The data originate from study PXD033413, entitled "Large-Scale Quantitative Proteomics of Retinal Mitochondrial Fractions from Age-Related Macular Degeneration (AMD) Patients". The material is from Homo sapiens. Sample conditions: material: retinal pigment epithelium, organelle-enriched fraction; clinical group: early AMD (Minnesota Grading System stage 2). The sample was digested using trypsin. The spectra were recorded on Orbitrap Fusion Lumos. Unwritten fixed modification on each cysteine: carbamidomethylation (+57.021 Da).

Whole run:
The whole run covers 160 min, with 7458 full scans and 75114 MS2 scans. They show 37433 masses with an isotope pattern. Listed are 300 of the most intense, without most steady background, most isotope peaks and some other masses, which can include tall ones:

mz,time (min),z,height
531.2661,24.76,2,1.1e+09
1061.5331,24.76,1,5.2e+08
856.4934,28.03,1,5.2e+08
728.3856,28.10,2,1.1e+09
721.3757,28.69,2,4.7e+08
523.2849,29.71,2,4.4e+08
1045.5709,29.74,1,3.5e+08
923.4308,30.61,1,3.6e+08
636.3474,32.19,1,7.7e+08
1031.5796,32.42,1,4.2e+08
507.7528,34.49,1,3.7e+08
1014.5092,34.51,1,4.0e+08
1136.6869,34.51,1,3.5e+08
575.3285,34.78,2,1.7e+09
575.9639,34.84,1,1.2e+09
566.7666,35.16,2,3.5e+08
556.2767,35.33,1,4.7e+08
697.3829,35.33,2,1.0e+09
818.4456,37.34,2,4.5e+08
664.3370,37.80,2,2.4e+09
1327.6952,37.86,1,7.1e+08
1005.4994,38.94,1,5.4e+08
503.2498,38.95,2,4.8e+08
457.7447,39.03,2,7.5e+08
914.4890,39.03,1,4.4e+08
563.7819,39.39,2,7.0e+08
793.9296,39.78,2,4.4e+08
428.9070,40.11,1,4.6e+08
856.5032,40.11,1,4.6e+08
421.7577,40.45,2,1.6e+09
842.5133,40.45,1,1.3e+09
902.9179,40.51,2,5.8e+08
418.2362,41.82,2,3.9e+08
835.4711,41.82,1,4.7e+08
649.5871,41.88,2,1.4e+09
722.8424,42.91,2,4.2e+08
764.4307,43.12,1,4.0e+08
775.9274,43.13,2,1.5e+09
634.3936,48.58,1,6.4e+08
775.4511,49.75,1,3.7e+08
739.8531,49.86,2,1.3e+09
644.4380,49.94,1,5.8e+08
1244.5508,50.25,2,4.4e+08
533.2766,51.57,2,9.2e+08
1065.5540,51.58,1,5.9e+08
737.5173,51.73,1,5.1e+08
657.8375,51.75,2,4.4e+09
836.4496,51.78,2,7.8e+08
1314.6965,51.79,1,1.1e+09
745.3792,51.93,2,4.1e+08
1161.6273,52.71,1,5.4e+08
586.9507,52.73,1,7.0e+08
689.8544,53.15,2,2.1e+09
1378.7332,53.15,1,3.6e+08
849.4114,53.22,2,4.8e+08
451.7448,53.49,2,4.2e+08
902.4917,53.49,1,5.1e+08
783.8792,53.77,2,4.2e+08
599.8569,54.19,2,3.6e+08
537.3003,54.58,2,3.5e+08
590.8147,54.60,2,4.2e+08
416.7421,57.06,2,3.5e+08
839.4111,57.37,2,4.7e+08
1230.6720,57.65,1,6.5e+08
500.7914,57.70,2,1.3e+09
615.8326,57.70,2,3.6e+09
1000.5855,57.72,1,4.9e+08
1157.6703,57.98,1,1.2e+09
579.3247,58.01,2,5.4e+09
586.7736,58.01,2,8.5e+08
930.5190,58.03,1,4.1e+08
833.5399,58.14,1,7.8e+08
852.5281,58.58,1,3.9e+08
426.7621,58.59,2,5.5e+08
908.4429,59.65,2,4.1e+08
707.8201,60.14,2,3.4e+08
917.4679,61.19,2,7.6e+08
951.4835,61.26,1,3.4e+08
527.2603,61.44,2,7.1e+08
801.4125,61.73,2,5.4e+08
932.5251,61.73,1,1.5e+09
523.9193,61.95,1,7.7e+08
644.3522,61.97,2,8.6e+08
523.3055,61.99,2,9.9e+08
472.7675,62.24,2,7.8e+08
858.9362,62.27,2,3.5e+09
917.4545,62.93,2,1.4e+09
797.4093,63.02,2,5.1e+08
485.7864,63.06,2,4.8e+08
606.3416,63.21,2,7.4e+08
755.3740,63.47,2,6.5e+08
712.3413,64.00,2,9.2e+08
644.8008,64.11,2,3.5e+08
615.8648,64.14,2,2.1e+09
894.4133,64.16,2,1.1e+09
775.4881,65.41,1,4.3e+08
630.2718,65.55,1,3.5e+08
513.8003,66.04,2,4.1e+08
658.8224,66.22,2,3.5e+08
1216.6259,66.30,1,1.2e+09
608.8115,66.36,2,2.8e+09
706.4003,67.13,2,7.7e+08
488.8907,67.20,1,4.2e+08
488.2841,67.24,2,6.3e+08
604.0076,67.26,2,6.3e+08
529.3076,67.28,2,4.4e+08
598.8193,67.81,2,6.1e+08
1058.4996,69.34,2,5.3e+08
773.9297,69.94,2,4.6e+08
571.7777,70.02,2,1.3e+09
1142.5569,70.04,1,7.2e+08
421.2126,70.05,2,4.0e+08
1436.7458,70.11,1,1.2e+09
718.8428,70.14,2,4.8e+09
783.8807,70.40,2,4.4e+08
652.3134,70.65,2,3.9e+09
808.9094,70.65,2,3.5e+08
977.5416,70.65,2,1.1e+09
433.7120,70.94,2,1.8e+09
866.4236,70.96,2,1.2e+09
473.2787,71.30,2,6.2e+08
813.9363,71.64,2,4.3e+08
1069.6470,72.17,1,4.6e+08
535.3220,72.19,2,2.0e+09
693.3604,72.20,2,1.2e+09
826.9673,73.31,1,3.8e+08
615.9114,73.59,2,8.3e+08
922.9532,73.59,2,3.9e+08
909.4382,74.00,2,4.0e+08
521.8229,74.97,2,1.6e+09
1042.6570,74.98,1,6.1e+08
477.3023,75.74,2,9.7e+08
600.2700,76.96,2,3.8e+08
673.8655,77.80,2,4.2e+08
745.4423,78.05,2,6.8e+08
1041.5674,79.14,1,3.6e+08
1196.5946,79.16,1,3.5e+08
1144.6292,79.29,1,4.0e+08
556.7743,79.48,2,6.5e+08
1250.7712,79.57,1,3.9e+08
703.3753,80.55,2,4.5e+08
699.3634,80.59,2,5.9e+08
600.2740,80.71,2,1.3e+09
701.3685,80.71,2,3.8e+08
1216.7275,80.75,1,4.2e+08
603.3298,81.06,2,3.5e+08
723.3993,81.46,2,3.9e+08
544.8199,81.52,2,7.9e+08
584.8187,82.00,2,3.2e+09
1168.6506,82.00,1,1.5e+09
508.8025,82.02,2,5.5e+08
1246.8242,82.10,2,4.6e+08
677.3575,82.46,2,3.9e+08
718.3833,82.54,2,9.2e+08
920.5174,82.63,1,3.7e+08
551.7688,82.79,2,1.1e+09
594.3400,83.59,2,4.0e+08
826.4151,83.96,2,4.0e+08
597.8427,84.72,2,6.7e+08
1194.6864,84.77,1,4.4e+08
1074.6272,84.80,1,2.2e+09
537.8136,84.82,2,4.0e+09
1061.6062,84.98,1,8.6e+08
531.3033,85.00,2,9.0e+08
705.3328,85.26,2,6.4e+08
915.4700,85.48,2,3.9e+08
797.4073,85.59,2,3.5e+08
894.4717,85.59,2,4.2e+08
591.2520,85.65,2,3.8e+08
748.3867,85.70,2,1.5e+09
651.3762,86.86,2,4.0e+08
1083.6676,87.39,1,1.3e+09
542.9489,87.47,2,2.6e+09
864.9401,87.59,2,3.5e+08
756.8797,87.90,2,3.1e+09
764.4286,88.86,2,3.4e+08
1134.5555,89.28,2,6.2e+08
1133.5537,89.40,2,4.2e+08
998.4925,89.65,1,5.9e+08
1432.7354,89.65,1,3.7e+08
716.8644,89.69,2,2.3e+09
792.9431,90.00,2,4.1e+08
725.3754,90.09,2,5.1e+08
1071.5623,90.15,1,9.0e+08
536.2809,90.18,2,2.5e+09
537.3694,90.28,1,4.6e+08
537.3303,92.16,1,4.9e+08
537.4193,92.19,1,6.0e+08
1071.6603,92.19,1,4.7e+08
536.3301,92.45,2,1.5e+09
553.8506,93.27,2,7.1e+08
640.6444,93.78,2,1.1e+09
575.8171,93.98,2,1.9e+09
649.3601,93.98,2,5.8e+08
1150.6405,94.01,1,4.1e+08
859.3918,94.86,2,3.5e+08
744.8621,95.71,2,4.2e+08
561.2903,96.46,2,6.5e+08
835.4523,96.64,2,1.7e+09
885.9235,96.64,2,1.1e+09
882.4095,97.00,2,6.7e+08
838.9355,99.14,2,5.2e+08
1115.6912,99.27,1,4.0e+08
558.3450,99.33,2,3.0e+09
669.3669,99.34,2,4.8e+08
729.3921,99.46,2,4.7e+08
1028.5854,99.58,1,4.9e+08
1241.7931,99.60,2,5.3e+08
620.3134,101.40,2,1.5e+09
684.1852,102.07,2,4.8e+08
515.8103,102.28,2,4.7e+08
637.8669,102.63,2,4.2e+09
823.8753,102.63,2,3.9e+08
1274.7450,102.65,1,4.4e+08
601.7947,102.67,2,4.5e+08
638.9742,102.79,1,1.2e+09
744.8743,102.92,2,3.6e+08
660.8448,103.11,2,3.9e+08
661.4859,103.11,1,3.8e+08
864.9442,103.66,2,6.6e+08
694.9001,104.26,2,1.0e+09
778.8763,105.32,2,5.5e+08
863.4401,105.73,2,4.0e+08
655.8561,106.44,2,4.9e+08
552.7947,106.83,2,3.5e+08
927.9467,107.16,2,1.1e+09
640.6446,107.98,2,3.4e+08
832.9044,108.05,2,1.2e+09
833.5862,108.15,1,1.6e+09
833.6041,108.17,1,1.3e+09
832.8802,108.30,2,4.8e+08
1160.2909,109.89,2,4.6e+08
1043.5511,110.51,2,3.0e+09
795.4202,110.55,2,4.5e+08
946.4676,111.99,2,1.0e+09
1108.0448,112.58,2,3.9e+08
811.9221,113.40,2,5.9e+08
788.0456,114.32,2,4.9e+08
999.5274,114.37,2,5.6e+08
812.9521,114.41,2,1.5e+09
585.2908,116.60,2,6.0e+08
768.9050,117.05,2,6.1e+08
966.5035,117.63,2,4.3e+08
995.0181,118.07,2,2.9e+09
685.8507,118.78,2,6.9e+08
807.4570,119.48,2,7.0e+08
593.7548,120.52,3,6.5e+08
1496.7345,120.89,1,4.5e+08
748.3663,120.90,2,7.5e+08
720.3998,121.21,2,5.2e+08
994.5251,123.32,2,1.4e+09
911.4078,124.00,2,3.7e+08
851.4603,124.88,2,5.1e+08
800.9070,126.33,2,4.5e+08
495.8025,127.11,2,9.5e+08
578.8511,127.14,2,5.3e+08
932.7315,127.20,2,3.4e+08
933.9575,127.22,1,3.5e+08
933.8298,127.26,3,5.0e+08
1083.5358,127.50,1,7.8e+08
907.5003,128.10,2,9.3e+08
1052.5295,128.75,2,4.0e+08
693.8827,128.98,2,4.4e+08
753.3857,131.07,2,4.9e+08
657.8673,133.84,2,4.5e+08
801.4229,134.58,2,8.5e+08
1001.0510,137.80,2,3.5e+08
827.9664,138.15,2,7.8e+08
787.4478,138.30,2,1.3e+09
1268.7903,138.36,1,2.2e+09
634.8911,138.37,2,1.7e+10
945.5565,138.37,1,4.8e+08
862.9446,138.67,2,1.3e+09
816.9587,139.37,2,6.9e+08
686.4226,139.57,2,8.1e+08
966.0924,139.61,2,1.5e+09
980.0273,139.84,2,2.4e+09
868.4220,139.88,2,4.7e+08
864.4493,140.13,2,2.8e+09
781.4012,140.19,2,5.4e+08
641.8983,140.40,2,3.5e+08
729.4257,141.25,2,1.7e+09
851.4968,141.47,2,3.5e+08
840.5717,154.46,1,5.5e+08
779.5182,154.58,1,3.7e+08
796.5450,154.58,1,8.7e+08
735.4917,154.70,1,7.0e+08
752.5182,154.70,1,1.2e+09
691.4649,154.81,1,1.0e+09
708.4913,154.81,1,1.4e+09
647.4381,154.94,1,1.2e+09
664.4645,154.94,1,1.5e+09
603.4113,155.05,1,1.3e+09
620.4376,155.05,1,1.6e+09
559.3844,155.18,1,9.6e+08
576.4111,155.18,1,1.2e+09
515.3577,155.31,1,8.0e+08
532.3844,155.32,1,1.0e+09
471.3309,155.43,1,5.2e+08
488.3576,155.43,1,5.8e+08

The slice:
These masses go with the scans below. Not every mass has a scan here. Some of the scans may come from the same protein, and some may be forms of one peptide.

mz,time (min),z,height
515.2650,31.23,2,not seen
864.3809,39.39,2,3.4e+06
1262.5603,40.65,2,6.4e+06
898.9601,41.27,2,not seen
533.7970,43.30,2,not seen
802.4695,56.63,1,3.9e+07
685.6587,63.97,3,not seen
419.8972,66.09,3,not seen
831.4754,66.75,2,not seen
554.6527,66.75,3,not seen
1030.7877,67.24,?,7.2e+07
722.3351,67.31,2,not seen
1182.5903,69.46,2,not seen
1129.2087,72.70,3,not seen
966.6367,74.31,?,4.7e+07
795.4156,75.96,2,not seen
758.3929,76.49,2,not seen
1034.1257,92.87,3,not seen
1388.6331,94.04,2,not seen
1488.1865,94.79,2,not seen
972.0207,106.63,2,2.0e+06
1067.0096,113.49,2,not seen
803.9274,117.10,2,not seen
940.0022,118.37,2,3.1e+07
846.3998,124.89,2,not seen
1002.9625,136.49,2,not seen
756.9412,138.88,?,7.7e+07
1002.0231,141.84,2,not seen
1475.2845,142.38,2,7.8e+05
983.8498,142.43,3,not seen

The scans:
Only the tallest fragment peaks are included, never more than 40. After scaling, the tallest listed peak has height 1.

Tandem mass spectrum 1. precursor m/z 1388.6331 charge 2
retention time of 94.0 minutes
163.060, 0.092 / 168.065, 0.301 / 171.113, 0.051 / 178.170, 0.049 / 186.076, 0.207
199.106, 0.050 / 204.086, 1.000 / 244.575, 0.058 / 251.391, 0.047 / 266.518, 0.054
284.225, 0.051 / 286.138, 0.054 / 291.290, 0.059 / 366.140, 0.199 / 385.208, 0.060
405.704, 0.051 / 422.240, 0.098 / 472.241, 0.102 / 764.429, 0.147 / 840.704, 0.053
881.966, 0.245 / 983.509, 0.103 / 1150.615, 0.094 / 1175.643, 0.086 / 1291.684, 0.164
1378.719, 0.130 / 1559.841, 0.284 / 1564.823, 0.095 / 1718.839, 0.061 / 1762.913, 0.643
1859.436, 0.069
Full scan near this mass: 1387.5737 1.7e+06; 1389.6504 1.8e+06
Putative peptide: TPSVSPN[Glycan:HexNAc2Hex5]ITQLFQK 0.90
Source protein: Retinal-specific phospholipid-transporting ATPase ABCA4 (ABCA4, P78363)
Fragment annotation: y(3) at 422.240, y(6) at 764.429, y(10) at 1175.643, b(2) at 199.106, b(3) at 286.138, b(4) at 385.208, b(5) at 472.241, a(2) at 171.113, HexNAc-2H2O at 168.065, HexNAc-H2O at 186.076, HexNAc at 204.086, HexHexNAc at 366.140, Y1(2+) at 881.966, Y2(2+) at 983.509, Y0 at 1559.841, Y1 at 1762.913

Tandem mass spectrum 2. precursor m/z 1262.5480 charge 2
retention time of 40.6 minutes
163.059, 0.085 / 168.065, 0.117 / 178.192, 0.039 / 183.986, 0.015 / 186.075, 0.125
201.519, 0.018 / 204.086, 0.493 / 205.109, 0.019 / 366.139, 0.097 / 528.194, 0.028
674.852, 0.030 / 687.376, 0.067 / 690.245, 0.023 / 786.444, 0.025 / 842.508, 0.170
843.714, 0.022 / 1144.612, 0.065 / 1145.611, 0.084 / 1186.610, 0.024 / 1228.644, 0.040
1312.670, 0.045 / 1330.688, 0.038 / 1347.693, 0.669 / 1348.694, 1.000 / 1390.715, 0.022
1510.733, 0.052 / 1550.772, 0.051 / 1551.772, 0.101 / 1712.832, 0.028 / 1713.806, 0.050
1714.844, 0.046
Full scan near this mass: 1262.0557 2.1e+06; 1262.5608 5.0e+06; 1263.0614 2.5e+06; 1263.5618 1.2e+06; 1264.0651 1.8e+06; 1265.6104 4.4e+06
Putative peptide: IMN[Glycan:HexNAc2Hex6]VSGGPITR with an M+1 precursor 0.90
Source protein: Retinal-specific phospholipid-transporting ATPase ABCA4 (ABCA4, P78363)
Fragment annotation: y(7) at 687.376, y(8) at 786.444, HexNAc-2H2O at 168.065, HexNAc-H2O at 186.075, HexNAc at 204.086, HexHexNAc at 366.139, Hex2HexNAc at 528.194, Y0 at 1144.612, Y1 at 1347.693, Y2 at 1550.772, Y3 at 1712.832, Y0 M+1 at 1145.611, Y1 M+1 at 1348.694, Y2 M+1 at 1551.772

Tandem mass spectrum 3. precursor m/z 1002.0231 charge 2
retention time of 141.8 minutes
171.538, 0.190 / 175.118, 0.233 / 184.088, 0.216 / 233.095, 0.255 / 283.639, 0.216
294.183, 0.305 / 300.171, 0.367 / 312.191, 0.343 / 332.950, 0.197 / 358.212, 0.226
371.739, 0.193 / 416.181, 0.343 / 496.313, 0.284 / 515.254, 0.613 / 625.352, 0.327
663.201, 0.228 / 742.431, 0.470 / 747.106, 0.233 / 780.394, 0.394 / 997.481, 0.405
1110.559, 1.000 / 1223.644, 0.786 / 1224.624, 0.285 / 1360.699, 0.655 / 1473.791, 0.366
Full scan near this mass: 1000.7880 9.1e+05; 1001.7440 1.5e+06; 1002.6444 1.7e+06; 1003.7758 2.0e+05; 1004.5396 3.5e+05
Putative peptide: IWTELHILSQFMDTLR 0.90
Source protein: Retinal-specific phospholipid-transporting ATPase ABCA4 (ABCA4, P78363)
Fragment annotation: y(1) at 175.118, y(8) at 997.481, y(9) at 1110.559, y(10) at 1223.644, y(11) at 1360.699, y(12) at 1473.791, b(2) at 300.171, b(6) at 780.394

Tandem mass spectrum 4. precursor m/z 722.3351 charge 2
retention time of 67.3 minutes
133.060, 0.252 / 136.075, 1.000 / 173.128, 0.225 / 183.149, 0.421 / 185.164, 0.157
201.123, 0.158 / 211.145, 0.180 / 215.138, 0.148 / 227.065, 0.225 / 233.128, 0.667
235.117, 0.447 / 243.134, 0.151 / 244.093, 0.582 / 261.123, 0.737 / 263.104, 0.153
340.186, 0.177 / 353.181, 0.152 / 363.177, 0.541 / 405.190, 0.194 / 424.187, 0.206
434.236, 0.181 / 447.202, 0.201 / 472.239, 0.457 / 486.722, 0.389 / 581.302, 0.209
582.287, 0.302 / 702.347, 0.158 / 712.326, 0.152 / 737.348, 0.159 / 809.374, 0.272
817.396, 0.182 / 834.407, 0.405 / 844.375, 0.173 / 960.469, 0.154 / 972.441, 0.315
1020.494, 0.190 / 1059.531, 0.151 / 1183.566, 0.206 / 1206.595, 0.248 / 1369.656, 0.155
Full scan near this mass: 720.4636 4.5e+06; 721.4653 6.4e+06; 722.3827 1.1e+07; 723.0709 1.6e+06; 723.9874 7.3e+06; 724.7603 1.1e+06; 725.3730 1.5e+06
Putative peptide: YPYWPHQPIEN 0.99
Source protein: ATP synthase peripheral stalk subunit d, mitochondrial (ATP5PD, O75947)
Fragment annotation: y(1) at 133.060, y(4) at 472.239, y(6) at 737.348, y(7) at 834.407, y(8) at 1020.494, y(9) at 1183.566, b(2) at 261.123, b(3) at 424.187, b(6) at 844.375, b(7) at 972.441, b(7)(2+) at 486.722, y(2)-18 at 244.093, y(5)-18 at 582.287, y(7)-17 at 817.396, a(2) at 233.128, PI-28 internal at 183.149, PI internal at 211.145, IE-28 internal at 215.138, PH internal at 235.117, IE internal at 243.134, PIE internal at 340.186, PHQ internal at 363.177, PYW internal at 447.202, PYWPHQ internal at 809.374, immonium Y at 136.075

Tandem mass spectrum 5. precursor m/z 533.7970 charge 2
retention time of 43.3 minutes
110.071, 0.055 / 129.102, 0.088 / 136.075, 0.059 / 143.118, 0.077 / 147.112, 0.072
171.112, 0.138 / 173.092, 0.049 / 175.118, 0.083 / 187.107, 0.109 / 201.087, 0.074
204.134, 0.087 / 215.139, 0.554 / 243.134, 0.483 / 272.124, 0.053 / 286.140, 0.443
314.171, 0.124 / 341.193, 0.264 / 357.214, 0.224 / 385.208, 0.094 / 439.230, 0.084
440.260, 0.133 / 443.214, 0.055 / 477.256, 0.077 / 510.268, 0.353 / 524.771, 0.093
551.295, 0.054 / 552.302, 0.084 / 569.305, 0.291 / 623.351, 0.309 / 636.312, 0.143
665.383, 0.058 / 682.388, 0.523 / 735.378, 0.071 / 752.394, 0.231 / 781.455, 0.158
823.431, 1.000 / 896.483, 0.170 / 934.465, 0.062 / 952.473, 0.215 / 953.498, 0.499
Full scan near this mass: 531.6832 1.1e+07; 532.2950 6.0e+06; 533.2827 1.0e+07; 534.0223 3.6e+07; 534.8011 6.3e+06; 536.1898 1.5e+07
Putative peptide: TSPVTLSPHK 0.55; or TSPVLTSPHK 0.05
Source protein: ADAMTS-like protein 1 (ADAMTSL1, Q8N6G6), if the peptide is right
Fragment annotation for the leading candidate: y(1) at 147.112, y(6) at 682.388, y(7) at 781.455, b(3) at 286.140, b(4) at 385.208, y(1)-18 at 129.102, a(4) at 357.214, immonium H at 110.071

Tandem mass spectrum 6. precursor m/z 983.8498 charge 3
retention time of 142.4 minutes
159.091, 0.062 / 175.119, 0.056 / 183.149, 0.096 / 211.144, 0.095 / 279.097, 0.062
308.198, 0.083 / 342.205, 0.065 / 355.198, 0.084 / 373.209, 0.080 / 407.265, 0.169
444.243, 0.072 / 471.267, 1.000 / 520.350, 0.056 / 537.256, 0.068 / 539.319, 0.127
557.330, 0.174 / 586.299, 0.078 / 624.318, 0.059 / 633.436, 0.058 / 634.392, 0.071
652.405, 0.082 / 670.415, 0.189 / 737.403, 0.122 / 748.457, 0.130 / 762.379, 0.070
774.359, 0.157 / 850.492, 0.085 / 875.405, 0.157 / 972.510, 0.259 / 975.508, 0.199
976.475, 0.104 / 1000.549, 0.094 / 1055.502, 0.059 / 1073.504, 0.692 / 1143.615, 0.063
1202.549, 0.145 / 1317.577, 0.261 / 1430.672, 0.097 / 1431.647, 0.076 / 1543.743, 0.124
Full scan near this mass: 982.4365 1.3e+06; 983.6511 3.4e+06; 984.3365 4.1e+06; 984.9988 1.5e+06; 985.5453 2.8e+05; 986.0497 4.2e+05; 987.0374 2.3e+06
Putative peptide: LSTAIALIGCPPLVLLDEPTTGMDPQAR 0.99
Source protein: Retinal-specific phospholipid-transporting ATPase ABCA4 (ABCA4, P78363)
Fragment annotation: y(1) at 175.119, y(4) at 471.267, y(5) at 586.299, y(7) at 774.359, y(8) at 875.405, y(10) at 1073.504, y(10)(2+) at 537.256, y(11) at 1202.549, y(12) at 1317.577, y(13) at 1430.672, y(14) at 1543.743, y(18)(2+) at 975.508, b(4) at 373.209, b(6) at 557.330, b(7) at 670.415, b(10) at 1000.549, b(4)-18 at 355.198, b(6)-18 at 539.319, b(7)-18 at 652.405, PL-28 internal at 183.149, PL internal at 211.144, PPL internal at 308.198, LLD internal at 342.205, PPLV internal at 407.265, PPLVL internal at 520.350, PPLVLL internal at 633.436

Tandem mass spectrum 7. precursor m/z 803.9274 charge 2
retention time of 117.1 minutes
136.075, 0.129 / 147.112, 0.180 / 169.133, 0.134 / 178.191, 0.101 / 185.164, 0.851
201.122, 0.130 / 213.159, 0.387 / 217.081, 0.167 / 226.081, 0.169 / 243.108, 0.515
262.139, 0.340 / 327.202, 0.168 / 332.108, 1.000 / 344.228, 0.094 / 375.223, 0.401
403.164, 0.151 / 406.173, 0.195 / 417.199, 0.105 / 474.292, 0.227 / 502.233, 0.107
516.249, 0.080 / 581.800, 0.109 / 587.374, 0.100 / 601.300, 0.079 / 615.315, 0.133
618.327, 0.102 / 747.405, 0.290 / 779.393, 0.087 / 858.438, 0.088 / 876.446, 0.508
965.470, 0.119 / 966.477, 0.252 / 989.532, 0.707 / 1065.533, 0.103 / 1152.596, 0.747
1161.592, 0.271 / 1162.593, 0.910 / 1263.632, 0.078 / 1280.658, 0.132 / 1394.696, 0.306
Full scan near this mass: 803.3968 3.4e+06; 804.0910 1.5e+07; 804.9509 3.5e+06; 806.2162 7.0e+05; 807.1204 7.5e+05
Putative peptide: LVNQYLECLVLDK 0.99
Source protein: Retinal-specific phospholipid-transporting ATPase ABCA4 (ABCA4, P78363)
Fragment annotation: y(1) at 147.112, y(2) at 262.139, y(3) at 375.223, y(4) at 474.292, y(5) at 587.374, y(6) at 747.405, y(7) at 876.446, y(8) at 989.532, y(9) at 1152.596, y(10) at 1280.658, y(11) at 1394.696, b(2) at 213.159, b(3) at 327.202, b(5) at 618.327, y(7)-18 at 858.438, y(10)-17 at 1263.632, b(5)-17 at 601.300, a(2) at 185.164, NQ internal at 243.108, LEC internal at 403.164, NQY internal at 406.173, ECLV internal at 502.233, LECL internal at 516.249, immonium Y at 136.075
Likely co-fragmented peptide: TDDIPVWDQEFLK (2+, m/z 803.39): b(2) at 217.081, b(3) at 332.108, y(6) at 779.393, y(7) at 965.470, y(9) at 1161.592

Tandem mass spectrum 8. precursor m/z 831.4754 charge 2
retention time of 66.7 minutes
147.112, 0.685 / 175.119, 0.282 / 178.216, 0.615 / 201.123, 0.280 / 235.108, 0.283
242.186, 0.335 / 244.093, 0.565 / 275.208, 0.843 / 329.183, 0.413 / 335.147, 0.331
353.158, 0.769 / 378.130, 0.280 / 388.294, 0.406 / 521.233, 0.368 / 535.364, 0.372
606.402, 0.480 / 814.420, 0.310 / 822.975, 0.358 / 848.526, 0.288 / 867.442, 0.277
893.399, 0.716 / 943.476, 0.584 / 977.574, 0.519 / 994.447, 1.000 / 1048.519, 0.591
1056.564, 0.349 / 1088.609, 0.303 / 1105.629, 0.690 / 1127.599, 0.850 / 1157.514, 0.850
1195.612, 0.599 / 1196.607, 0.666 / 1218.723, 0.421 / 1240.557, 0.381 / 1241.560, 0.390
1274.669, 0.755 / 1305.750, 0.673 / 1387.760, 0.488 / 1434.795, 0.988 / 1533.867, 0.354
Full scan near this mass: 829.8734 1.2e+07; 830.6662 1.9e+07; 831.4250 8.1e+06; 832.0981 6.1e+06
Putative peptide: KVESLQEEIAFLKK 0.99
Source protein: Vimentin (VIM, P08670)
Fragment annotation: y(1) at 147.112, y(2) at 275.208, y(3) at 388.294, y(4) at 535.364, y(5) at 606.402, y(7) at 848.526, y(8) at 977.574, y(9) at 1105.629, y(10) at 1218.723, y(11) at 1305.750, y(12) at 1434.795, y(13) at 1533.867, b(8) at 943.476, b(9) at 1056.564, b(10) at 1127.599, b(11) at 1274.669, b(12) at 1387.760, y(9)-17 at 1088.609, p-17(2+) at 822.975, SL internal at 201.123, LK internal at 242.186, SLQ internal at 329.183

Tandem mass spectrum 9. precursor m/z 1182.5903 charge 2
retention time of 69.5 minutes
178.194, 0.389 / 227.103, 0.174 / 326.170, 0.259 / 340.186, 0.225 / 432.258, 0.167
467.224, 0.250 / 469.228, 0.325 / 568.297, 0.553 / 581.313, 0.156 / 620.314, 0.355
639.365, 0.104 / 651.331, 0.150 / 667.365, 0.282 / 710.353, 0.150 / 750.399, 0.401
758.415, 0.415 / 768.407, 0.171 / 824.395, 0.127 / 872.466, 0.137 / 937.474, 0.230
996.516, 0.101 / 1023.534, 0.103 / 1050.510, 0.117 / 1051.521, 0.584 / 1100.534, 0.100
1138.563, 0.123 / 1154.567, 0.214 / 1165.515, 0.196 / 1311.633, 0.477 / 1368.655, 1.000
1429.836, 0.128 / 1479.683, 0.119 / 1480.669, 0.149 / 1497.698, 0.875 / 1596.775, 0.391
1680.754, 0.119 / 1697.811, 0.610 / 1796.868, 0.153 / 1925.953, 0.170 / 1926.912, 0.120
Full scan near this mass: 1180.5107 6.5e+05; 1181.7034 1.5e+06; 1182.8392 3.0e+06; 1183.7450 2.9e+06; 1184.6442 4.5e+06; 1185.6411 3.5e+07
Putative peptide: VPEIEVTVEGPNNNNPQTSAVR 0.99
Source protein: General transcription factor II-I (GTF2I, P78347)
Fragment annotation: y(4) at 432.258, y(7) at 758.415, y(8) at 872.466, y(10) at 1100.534, y(12) at 1311.633, y(13) at 1368.655, y(14) at 1497.698, y(15) at 1596.775, y(16) at 1697.811, y(17) at 1796.868, y(18) at 1925.953, b(3) at 326.170, b(5) at 568.297, b(6) at 667.365, b(7) at 768.407, b(9) at 996.516, y(14)-18 at 1479.683, y(14)-17 at 1480.669, b(7)-18 at 750.399, a(6) at 639.365, PE internal at 227.103, PEI internal at 340.186, PEIE internal at 469.228

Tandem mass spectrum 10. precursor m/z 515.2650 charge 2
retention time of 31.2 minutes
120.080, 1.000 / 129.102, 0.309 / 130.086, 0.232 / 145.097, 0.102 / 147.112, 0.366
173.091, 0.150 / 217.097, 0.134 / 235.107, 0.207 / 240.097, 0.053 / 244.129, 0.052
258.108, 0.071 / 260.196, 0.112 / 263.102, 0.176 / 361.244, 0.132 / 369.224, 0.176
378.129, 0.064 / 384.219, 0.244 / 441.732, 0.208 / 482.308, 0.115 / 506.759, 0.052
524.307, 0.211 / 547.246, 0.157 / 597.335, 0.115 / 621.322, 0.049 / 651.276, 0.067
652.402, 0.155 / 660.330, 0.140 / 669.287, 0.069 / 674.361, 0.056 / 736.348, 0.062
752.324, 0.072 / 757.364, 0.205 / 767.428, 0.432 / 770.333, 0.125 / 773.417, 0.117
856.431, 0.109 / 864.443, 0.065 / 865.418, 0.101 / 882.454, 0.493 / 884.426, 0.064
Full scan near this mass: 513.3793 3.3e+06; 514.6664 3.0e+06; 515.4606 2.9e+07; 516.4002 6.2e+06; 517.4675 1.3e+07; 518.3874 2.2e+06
Putative peptide: FDDKYTLK 0.99
Source protein: Signal peptidase complex subunit 2 (SPCS2, Q15005)
Fragment annotation: y(1) at 147.112, y(2) at 260.196, y(3) at 361.244, y(4) at 524.307, y(5) at 652.402, y(6) at 767.428, y(6)(2+) at 384.219, y(7) at 882.454, y(7)(2+) at 441.732, b(2) at 263.102, b(3) at 378.129, b(5) at 669.287, b(6) at 770.333, y(1)-18 at 129.102, y(1)-17 at 130.086, y(7)-18 at 864.443, b(5)-18 at 651.276, b(6)-18 at 752.324, a(2) at 235.107, DK internal at 244.129, immonium F at 120.080
Likely co-fragmented peptide: TAVCDIPPR (2+, m/z 514.76): b(2) at 173.091, y(3) at 369.224, y(4) at 482.308, y(5) at 597.335, y(6) at 757.364, y(7) at 856.431

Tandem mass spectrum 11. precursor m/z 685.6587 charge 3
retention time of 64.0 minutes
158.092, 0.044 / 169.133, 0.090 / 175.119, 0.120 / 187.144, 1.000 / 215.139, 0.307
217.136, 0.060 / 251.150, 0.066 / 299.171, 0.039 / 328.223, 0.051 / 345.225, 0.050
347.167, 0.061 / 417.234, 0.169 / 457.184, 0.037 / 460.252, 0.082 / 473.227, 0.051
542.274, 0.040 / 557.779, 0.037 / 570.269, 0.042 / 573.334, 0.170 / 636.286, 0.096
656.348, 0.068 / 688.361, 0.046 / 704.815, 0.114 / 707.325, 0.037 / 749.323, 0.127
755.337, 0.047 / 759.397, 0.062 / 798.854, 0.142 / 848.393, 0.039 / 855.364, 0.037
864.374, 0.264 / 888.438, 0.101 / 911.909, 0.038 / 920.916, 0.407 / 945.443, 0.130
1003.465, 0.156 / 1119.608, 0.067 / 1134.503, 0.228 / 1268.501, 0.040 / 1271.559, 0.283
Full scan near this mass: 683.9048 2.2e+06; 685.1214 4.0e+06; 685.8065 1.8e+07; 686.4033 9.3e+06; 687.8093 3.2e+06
Putative peptide: TIIMSTHHMDEADLLGDR 0.99
Source protein: Retinal-specific phospholipid-transporting ATPase ABCA4 (ABCA4, P78363)
Fragment annotation: y(1) at 175.119, y(3) at 347.167, y(4) at 460.252, y(5) at 573.334, y(6) at 688.361, y(7) at 759.397, y(8) at 888.438, y(9) at 1003.465, y(10) at 1134.503, y(11) at 1271.559, y(11)(2+) at 636.286, y(12)(2+) at 704.815, y(13)(2+) at 755.337, y(14)(2+) at 798.854, y(15)(2+) at 864.374, y(16)(2+) at 920.916, b(2) at 215.139, b(3) at 328.223, y(1)-17 at 158.092, y(15)-18(2+) at 855.364, y(16)-18(2+) at 911.909, a(2) at 187.144, MSTH internal at 457.184
Likely co-fragmented peptide: NALVSHLDGTTPVCEDIGR (3+, m/z 685.34): b(3) at 299.171, y(3) at 345.225, y(6) at 749.323, y(7) at 848.393, y(8) at 945.443

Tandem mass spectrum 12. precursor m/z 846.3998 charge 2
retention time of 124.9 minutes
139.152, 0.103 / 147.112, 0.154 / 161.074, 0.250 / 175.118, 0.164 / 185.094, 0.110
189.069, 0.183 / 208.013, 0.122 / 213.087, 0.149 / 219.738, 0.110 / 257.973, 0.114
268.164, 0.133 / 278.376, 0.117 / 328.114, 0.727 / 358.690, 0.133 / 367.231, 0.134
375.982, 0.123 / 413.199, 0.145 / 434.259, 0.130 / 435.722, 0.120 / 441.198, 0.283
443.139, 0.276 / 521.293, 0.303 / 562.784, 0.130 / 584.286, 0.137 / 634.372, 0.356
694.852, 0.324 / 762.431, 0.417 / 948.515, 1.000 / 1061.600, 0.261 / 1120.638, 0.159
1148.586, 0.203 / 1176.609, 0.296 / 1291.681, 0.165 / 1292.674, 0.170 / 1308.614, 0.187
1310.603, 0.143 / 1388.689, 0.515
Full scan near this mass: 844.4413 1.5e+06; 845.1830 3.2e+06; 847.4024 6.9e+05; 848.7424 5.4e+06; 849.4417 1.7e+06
Putative peptide: GMDPDDIWQLSSSLK 0.99
Source protein: Signal peptidase complex subunit 2 (SPCS2, Q15005)
Fragment annotation: y(1) at 147.112, y(4) at 434.259, y(5) at 521.293, y(6) at 634.372, y(7) at 762.431, y(8) at 948.515, y(9) at 1061.600, y(10) at 1176.609, y(12) at 1388.689, y(12)(2+) at 694.852, b(2) at 189.069, a(2) at 161.074, DP internal at 213.087, DPD internal at 328.114, PDDI internal at 441.198, DPDD internal at 443.139

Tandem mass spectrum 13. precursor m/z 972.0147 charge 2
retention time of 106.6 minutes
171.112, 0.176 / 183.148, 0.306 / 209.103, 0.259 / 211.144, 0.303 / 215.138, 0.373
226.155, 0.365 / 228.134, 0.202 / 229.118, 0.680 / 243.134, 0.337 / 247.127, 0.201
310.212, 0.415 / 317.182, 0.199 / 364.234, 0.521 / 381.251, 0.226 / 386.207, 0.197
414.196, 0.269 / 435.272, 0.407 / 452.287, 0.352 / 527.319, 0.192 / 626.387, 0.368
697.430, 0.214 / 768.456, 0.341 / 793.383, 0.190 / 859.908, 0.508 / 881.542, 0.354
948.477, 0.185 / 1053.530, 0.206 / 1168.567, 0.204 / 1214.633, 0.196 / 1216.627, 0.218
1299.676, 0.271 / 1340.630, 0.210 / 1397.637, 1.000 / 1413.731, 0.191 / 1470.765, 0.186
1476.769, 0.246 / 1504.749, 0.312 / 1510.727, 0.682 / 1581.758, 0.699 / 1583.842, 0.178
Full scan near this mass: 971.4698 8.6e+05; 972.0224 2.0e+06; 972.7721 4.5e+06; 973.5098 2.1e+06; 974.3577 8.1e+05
Putative peptide: unassigned

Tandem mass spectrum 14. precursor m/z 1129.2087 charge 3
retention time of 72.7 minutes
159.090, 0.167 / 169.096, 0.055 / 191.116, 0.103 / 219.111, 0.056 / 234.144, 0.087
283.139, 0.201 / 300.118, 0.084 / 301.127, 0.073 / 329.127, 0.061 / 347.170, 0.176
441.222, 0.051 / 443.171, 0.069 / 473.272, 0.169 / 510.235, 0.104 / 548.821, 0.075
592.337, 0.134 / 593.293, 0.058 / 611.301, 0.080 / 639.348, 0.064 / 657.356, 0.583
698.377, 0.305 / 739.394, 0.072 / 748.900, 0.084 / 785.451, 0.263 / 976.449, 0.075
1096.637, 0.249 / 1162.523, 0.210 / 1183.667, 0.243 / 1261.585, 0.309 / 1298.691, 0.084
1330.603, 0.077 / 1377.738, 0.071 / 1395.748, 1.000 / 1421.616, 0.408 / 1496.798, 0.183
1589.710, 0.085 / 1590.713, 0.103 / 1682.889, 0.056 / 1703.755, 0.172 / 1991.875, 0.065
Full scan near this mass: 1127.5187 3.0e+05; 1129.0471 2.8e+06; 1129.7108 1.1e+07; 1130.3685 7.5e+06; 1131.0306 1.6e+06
Putative peptide: AFQYVETHGEVCPANWTPDSPTIKPSPAASK 0.99
Source protein: Thioredoxin-dependent peroxide reductase, mitochondrial (PRDX3, P30048)
Fragment annotation: y(2) at 234.144, y(5) at 473.272, y(7) at 657.356, y(8) at 785.451, y(11) at 1096.637, y(11)(2+) at 548.821, y(12) at 1183.667, y(12)(2+) at 592.337, y(13) at 1298.691, y(14) at 1395.748, y(14)(2+) at 698.377, y(15) at 1496.798, y(15)(2+) at 748.900, y(16) at 1682.889, b(2) at 219.111, b(3) at 347.170, b(4) at 510.235, b(8) at 976.449, b(10) at 1162.523, b(11) at 1261.585, b(12) at 1421.616, b(14) at 1589.710, b(15) at 1703.755, y(7)-18 at 639.348, y(14)-18 at 1377.738, a(2) at 191.116, PA internal at 169.096, PAN internal at 283.139, PDS internal at 300.118, NW internal at 301.127, CPA internal at 329.127, CPAN internal at 443.171, PDSPTI internal at 611.301, immonium W at 159.090, b(14) M+1 at 1590.713

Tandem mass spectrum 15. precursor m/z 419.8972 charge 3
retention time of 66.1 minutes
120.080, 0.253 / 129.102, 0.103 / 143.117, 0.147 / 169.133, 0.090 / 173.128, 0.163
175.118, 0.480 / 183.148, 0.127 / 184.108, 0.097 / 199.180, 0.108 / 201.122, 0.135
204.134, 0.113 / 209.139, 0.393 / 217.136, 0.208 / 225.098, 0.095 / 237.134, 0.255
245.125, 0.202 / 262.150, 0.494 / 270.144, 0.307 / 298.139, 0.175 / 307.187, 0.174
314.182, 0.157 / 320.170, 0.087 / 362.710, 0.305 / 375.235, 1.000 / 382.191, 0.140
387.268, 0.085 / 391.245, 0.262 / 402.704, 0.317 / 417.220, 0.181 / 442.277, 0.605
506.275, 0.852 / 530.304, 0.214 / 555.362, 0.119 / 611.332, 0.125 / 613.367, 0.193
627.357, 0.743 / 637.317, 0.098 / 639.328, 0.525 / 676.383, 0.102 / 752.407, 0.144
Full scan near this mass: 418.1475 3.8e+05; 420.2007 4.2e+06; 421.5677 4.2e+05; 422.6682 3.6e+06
Putative peptide: IMHSLGLMLSR 0.99
Source protein: Tetratricopeptide repeat protein 7A (TTC7A, Q9ULT0)
Fragment annotation: y(1) at 175.118, y(2) at 262.150, y(3) at 375.235, y(4) at 506.275, y(6) at 676.383, b(3) at 382.191, b(6) at 639.328, b(6)(2+) at 320.170, b(7) at 752.407, y(2)-17 at 245.125, a(2) at 217.136, a(6) at 611.332, SL-28 internal at 173.128, SL internal at 201.122, HS internal at 225.098

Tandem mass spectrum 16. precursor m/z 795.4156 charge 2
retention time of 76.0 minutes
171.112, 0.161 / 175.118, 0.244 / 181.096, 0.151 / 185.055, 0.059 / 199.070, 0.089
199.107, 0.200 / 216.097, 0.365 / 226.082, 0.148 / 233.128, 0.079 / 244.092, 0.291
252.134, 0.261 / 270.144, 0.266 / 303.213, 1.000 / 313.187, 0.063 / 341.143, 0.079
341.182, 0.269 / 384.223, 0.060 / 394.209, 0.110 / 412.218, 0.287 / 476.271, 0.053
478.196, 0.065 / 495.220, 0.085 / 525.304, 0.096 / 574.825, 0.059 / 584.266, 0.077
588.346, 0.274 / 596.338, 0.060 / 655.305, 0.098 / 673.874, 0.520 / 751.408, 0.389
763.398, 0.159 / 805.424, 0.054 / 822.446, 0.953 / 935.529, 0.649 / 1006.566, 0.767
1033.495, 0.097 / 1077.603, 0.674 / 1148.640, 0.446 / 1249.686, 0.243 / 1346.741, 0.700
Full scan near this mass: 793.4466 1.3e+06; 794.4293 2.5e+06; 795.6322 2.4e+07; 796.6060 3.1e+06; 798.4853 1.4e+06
Putative peptide: NEPTAAAIAYGLDKR 0.99
Source protein: Endoplasmic reticulum chaperone BiP (HSPA5, P11021)
Fragment annotation: y(1) at 175.118, y(2) at 303.213, y(5) at 588.346, y(6) at 751.408, y(7) at 822.446, y(8) at 935.529, y(9) at 1006.566, y(10) at 1077.603, y(11) at 1148.640, y(11)(2+) at 574.825, y(12) at 1249.686, y(13) at 1346.741, y(13)(2+) at 673.874, b(2) at 244.092, b(3) at 341.143, b(6) at 584.266, b(7) at 655.305, y(7)-17 at 805.424, b(2)-18 at 226.082, b(5)-18 at 495.220, a(2) at 216.097, GL internal at 171.112, PT-18 internal at 181.096, PT internal at 199.107, PTA-18 internal at 252.134, PTA internal at 270.144, PTAA internal at 341.182, PTAAA internal at 412.218, PTAAAI internal at 525.304

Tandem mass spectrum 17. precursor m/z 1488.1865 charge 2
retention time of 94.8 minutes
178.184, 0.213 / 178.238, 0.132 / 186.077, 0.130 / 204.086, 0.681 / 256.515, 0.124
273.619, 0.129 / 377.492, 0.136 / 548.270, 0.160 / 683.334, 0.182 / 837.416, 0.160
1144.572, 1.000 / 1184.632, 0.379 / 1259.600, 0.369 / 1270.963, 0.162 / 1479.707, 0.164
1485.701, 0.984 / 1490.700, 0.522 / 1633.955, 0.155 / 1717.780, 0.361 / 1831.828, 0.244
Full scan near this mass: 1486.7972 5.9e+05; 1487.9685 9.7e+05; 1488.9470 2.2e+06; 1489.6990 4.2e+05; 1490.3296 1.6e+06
Putative peptide: no confident match

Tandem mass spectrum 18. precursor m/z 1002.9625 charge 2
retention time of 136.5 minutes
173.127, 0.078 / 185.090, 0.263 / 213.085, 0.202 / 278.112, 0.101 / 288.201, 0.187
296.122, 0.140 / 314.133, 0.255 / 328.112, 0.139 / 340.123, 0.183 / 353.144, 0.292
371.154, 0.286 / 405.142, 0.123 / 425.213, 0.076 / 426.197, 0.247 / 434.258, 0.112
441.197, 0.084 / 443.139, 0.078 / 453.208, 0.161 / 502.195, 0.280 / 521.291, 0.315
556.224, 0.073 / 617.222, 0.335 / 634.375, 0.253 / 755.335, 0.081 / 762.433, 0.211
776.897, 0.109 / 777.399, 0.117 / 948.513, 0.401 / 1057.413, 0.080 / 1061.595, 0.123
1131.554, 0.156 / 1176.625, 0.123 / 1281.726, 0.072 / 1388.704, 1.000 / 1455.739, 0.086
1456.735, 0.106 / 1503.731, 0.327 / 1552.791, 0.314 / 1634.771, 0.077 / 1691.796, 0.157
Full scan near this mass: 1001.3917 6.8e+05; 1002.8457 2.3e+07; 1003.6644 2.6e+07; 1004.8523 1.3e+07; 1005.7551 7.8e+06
Compared with scan 12, the neutral mass is about 313.13 Da heavier. Shared peaks include that scan's y(4), y(5), y(6), y(7), y(8), y(9), y(10) and y(12). Moved by the same mass: that scan's b(2) to 502.195 (b(5) here).
Putative peptide: DPTGMDPDDIWQLSSSLK 0.99
Source protein: Signal peptidase complex subunit 2 (SPCS2, Q15005)
Fragment annotation: y(4) at 434.258, y(5) at 521.291, y(6) at 634.375, y(7) at 762.433, y(8) at 948.513, y(9) at 1061.595, y(10) at 1176.625, y(12) at 1388.704, y(13) at 1503.731, y(14) at 1634.771, y(15) at 1691.796, b(2) at 213.085, b(3) at 314.133, b(4) at 371.154, b(5) at 502.195, b(6) at 617.222, b(10) at 1057.413, b(3)-18 at 296.122, b(4)-18 at 353.144, a(2) at 185.090, DPD internal at 328.112, TGMD internal at 405.142, PDDI internal at 441.197, DPDD internal at 443.139, PDDIWQ internal at 755.335
Likely co-fragmented peptide: HSDLPPLNPTSWWADLR (2+, m/z 1003.00): y(2) at 288.201, b(3) at 340.123, b(4) at 453.208, y(9) at 1131.554, y(12) at 1455.739, y(13) at 1552.791

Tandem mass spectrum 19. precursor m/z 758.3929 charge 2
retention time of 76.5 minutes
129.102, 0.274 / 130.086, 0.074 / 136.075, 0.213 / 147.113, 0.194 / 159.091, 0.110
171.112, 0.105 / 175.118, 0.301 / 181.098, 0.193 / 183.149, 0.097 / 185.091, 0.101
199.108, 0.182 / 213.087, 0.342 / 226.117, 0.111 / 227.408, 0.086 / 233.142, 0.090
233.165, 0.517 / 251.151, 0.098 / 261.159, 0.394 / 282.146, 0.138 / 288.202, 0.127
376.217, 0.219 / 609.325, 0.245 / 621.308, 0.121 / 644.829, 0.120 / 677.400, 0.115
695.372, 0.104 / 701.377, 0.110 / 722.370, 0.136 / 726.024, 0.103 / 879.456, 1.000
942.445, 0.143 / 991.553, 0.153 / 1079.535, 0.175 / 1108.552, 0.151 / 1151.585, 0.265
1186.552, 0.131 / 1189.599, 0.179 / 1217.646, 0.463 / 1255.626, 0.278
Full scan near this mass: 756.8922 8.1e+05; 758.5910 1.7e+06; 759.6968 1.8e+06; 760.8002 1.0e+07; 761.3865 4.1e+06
Putative peptide: IFFTQPSYGVAASK 0.90
Source protein: E3 ubiquitin-protein ligase RNFT1 (RNFT1, Q5M7Z0)
Fragment annotation: y(1) at 147.113, y(4) at 376.217, y(7) at 695.372, y(9) at 879.456, y(11) at 1108.552, y(12) at 1255.626, b(2) at 261.159, y(1)-18 at 129.102, y(1)-17 at 130.086, a(2) at 233.165, immonium Y at 136.075

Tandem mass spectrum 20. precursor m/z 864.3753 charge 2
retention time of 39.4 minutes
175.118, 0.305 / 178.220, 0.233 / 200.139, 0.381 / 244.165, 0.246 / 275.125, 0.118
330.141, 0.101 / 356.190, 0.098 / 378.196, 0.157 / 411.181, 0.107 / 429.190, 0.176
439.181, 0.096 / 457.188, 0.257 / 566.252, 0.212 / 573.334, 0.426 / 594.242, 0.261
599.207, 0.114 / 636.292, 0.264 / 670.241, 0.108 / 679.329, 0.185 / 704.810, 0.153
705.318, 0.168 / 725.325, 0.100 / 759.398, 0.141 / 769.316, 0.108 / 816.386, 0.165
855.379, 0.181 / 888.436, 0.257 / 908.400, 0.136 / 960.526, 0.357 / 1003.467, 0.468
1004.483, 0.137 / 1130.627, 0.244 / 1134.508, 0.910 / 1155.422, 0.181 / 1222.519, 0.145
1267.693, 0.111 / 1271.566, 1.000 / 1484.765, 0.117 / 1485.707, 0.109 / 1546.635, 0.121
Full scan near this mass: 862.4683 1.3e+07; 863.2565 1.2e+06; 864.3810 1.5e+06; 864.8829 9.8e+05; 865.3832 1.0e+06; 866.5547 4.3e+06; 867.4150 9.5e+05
Compared with scan 11, this peptide measures about 327.22 Da lighter. Shared peaks include scan 11's y(5), y(7), y(8), y(9), y(10), y(11), y(11)(2+) and y(12)(2+).
Putative peptide: MSTHHMDEADLLGDR 0.99
Source protein: Retinal-specific phospholipid-transporting ATPase ABCA4 (ABCA4, P78363)
Fragment annotation: y(1) at 175.118, y(5) at 573.334, y(7) at 759.398, y(8) at 888.436, y(9) at 1003.467, y(10) at 1134.508, y(11) at 1271.566, y(11)(2+) at 636.292, y(12)(2+) at 704.810, b(4) at 457.188, b(5) at 594.242, b(10) at 1155.422, y(3)-17 at 330.141, b(4)-18 at 439.181, a(4) at 429.190, a(5) at 566.252, p-18(2+) at 855.379, HH internal at 275.125, y(12)(2+) M+1 at 705.318

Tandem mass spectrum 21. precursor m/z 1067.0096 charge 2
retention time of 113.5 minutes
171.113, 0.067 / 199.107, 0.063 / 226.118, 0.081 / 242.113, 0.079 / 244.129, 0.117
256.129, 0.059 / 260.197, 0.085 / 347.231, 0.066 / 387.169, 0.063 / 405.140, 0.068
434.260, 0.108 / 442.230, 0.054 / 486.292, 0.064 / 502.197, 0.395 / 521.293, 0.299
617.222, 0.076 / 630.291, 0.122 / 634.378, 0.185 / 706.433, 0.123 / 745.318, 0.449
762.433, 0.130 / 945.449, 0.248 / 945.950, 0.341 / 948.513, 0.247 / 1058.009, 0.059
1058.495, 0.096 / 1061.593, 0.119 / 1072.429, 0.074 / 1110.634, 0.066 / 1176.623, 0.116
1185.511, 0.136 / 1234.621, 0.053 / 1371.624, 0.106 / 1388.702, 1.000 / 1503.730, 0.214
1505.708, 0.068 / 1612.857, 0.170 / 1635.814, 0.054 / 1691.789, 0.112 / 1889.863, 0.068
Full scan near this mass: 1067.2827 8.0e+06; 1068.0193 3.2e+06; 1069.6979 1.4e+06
Relative to scan 18, this peptide measures about 128.09 Da heavier. Shared peaks include that scan's y(6), y(7), y(8), y(9), y(10), y(12), y(13) and y(15). Moved by the same mass: that scan's b(3) to 442.230 (b(4) here), b(5) to 630.291 (b(6) here), b(6) to 745.318 (b(7) here), b(10) to 1185.511 (b(11) here).
Putative peptide: KDPTGMDPDDIWQLSSSLK 0.99
Source protein: Signal peptidase complex subunit 2 (SPCS2, Q15005)
Fragment annotation: y(2) at 260.197, y(3) at 347.231, y(4) at 434.260, y(5) at 521.293, y(6) at 634.378, y(7) at 762.433, y(8) at 948.513, y(9) at 1061.593, y(10) at 1176.623, y(12) at 1388.702, y(13) at 1503.730, y(15) at 1691.789, y(17)(2+) at 945.449, b(2) at 244.129, b(4) at 442.230, b(6) at 630.291, b(7) at 745.318, b(10) at 1072.429, b(11) at 1185.511, b(2)-18 at 226.118, p-18(2+) at 1058.009, p-17(2+) at 1058.495, PT-28 internal at 171.113, PT internal at 199.107, PTG internal at 256.129, PTGM internal at 387.169, TGMD internal at 405.140, PTGMD internal at 502.197, y(17)(2+) M+1 at 945.950

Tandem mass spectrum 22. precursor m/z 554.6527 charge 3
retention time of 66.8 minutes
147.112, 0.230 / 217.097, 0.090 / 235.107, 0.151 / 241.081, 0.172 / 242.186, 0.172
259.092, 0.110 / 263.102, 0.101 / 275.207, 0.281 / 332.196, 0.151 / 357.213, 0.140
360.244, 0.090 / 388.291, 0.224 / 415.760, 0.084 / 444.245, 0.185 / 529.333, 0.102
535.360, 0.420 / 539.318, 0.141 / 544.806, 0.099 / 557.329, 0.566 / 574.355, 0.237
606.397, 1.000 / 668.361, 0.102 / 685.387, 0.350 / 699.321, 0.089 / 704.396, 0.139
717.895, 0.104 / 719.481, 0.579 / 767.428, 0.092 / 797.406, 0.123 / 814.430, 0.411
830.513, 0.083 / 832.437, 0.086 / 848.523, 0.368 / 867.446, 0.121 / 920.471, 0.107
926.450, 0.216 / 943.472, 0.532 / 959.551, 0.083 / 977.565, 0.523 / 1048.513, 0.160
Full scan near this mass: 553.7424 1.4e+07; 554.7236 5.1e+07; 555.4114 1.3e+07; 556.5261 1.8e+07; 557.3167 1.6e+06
Same neutral mass as scan 8, in a different charge state and at about the same time. Recurring here: scan 8's b(8), y(1), y(2), y(3), y(4), y(5), y(7) and y(8).
Putative peptide: KVESLQEEIAFLKK 0.99
Source protein: Vimentin (VIM, P08670)
Fragment annotation: y(1) at 147.112, y(2) at 275.207, y(3) at 388.291, y(4) at 535.360, y(5) at 606.397, y(6) at 719.481, y(6)(2+) at 360.244, y(7) at 848.523, y(8) at 977.565, y(12)(2+) at 717.895, y(13)(2+) at 767.428, b(3) at 357.213, b(4) at 444.245, b(5) at 557.329, b(6) at 685.387, b(7) at 814.430, b(8) at 943.472, y(7)-18 at 830.513, y(7)-18(2+) at 415.760, y(8)-18 at 959.551, y(9)-17(2+) at 544.806, b(5)-18 at 539.318, b(6)-17 at 668.361, b(7)-17 at 797.406, b(8)-17 at 926.450, a(5) at 529.333, EE-18 internal at 241.081, LK internal at 242.186, EE internal at 259.092, IAF internal at 332.196

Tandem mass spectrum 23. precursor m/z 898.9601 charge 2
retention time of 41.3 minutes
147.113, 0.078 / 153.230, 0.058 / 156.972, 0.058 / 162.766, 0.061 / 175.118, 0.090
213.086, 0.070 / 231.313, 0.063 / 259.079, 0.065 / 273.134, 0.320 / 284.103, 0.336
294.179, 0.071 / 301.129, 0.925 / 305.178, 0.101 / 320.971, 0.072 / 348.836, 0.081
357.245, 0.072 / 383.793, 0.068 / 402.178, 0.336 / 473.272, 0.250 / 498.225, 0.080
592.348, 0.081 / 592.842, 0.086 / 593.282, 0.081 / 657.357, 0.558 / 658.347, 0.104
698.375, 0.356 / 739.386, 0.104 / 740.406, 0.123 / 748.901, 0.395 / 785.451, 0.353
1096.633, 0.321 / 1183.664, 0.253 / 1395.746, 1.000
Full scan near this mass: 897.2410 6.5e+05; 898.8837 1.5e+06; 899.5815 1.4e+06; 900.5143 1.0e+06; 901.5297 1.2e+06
Against scan 14, this peptide measures about 1588.70 Da lighter. Shared peaks include scan 14's y(5), y(7), y(8), y(11), y(12), y(14), y(14)(2+) and y(15)(2+).
Putative peptide: NWTPDSPTIKPSPAASK 0.99
Source protein: Thioredoxin-dependent peroxide reductase, mitochondrial (PRDX3, P30048)
Fragment annotation: y(1) at 147.113, y(3) at 305.178, y(5) at 473.272, y(7) at 657.357, y(8) at 785.451, y(11) at 1096.633, y(12) at 1183.664, y(14) at 1395.746, y(14)(2+) at 698.375, y(15)(2+) at 748.901, b(2) at 301.129, b(3) at 402.178, b(2)-17 at 284.103, a(2) at 273.134, PD internal at 213.086

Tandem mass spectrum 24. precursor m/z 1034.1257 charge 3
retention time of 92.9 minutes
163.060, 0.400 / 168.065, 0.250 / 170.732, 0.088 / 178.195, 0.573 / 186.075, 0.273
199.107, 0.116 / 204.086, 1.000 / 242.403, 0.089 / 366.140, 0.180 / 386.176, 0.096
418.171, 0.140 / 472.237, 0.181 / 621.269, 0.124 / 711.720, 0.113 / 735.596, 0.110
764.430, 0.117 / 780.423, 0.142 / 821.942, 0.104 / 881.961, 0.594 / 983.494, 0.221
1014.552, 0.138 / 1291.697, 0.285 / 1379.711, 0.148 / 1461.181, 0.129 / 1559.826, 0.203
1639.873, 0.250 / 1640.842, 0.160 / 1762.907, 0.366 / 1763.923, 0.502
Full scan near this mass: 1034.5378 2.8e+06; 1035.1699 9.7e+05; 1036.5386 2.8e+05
Putative peptide: TPSVSPN[Glycan:HexNAc2Hex7]ITQLFQK 0.90
Source protein: Retinal-specific phospholipid-transporting ATPase ABCA4 (ABCA4, P78363)
Fragment annotation: y(6) at 764.430, b(2) at 199.107, b(5) at 472.237, HexNAc-2H2O at 168.065, HexNAc-H2O at 186.075, HexNAc at 204.086, HexHexNAc at 366.140, Y0(2+) at 780.423, Y1(2+) at 881.961, Y2(2+) at 983.494, Y0 at 1559.826, Y1 at 1762.907, Y1 M+1 at 1763.923

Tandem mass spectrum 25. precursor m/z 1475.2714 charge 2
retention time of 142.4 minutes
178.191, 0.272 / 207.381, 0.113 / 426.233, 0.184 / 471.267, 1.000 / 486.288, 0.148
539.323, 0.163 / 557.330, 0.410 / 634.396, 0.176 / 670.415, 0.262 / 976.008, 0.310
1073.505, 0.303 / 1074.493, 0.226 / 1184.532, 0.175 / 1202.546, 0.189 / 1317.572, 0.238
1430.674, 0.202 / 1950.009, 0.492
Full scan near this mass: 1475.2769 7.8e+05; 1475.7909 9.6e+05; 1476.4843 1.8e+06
Same neutral mass as scan 6, in a different charge state and at about the same time. Shared peaks include that scan's b(6), b(7), y(4), y(10), y(11), y(12) and y(13).
Putative peptide: LSTAIALIGCPPLVLLDEPTTGMDPQAR 0.90
Source protein: Retinal-specific phospholipid-transporting ATPase ABCA4 (ABCA4, P78363)
Fragment annotation: y(4) at 471.267, y(10) at 1073.505, y(11) at 1202.546, y(12) at 1317.572, y(13) at 1430.674, y(18) at 1950.009, b(5) at 486.288, b(6) at 557.330, b(7) at 670.415, y(11)-18 at 1184.532, b(6)-18 at 539.323

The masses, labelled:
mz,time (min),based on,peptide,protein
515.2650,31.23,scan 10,FDDKYTLK,SPCS2
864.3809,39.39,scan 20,MSTHHMDEADLLGDR,ABCA4
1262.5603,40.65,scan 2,IMN[Glycan:HexNAc2Hex6]VSGGPITR with an M+1 precursor,ABCA4
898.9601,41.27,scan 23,NWTPDSPTIKPSPAASK,PRDX3
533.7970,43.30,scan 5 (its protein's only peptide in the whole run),TSPVTLSPHK (uncertain),"ADAMTSL1, if the peptide is right (rests on one peptide)"
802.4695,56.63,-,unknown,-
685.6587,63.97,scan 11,TIIMSTHHMDEADLLGDR,ABCA4
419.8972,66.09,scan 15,IMHSLGLMLSR,TTC7A
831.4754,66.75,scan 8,KVESLQEEIAFLKK,VIM
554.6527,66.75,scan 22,KVESLQEEIAFLKK,VIM
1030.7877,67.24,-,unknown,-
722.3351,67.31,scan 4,YPYWPHQPIEN,ATP5PD
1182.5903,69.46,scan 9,VPEIEVTVEGPNNNNPQTSAVR,GTF2I
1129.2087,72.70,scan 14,AFQYVETHGEVCPANWTPDSPTIKPSPAASK,PRDX3
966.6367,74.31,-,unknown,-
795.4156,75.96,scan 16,NEPTAAAIAYGLDKR,HSPA5
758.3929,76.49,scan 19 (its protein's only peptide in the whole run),IFFTQPSYGVAASK,RNFT1 (rests on one peptide)
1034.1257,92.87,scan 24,TPSVSPN[Glycan:HexNAc2Hex7]ITQLFQK,ABCA4
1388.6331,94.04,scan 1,TPSVSPN[Glycan:HexNAc2Hex5]ITQLFQK,ABCA4
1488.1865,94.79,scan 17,unknown,-
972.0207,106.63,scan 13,unknown,-
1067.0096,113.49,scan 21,KDPTGMDPDDIWQLSSSLK,SPCS2
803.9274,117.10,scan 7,LVNQYLECLVLDK,ABCA4
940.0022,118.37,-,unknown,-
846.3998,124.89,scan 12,GMDPDDIWQLSSSLK,SPCS2
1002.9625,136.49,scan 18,DPTGMDPDDIWQLSSSLK,SPCS2
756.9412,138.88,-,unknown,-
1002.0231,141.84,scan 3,IWTELHILSQFMDTLR,ABCA4
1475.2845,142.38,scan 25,LSTAIALIGCPPLVLLDEPTTGMDPQAR,ABCA4
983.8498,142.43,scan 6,LSTAIALIGCPPLVLLDEPTTGMDPQAR,ABCA4

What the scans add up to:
- Scans 1, 2, 3, 6, 7, 11, 20, 24 and 25: 7 peptides of Retinal-specific phospholipid-transporting ATPase ABCA4 (ABCA4, P78363). These scans cover residues 125-140, 512-524, 1112-1129, 1463-1476, 1586-1596 and 2079-2106 of its 2273 residues.
- Scans 10, 12, 18 and 21: 4 peptides of Signal peptidase complex subunit 2 (SPCS2, Q15005). These scans cover residues 146-164 and 166-173 of its 226 residues.
- Scans 14 and 23: 2 peptides of Thioredoxin-dependent peroxide reductase, mitochondrial (PRDX3, P30048). These scans cover residues 218-248 of its 256 residues.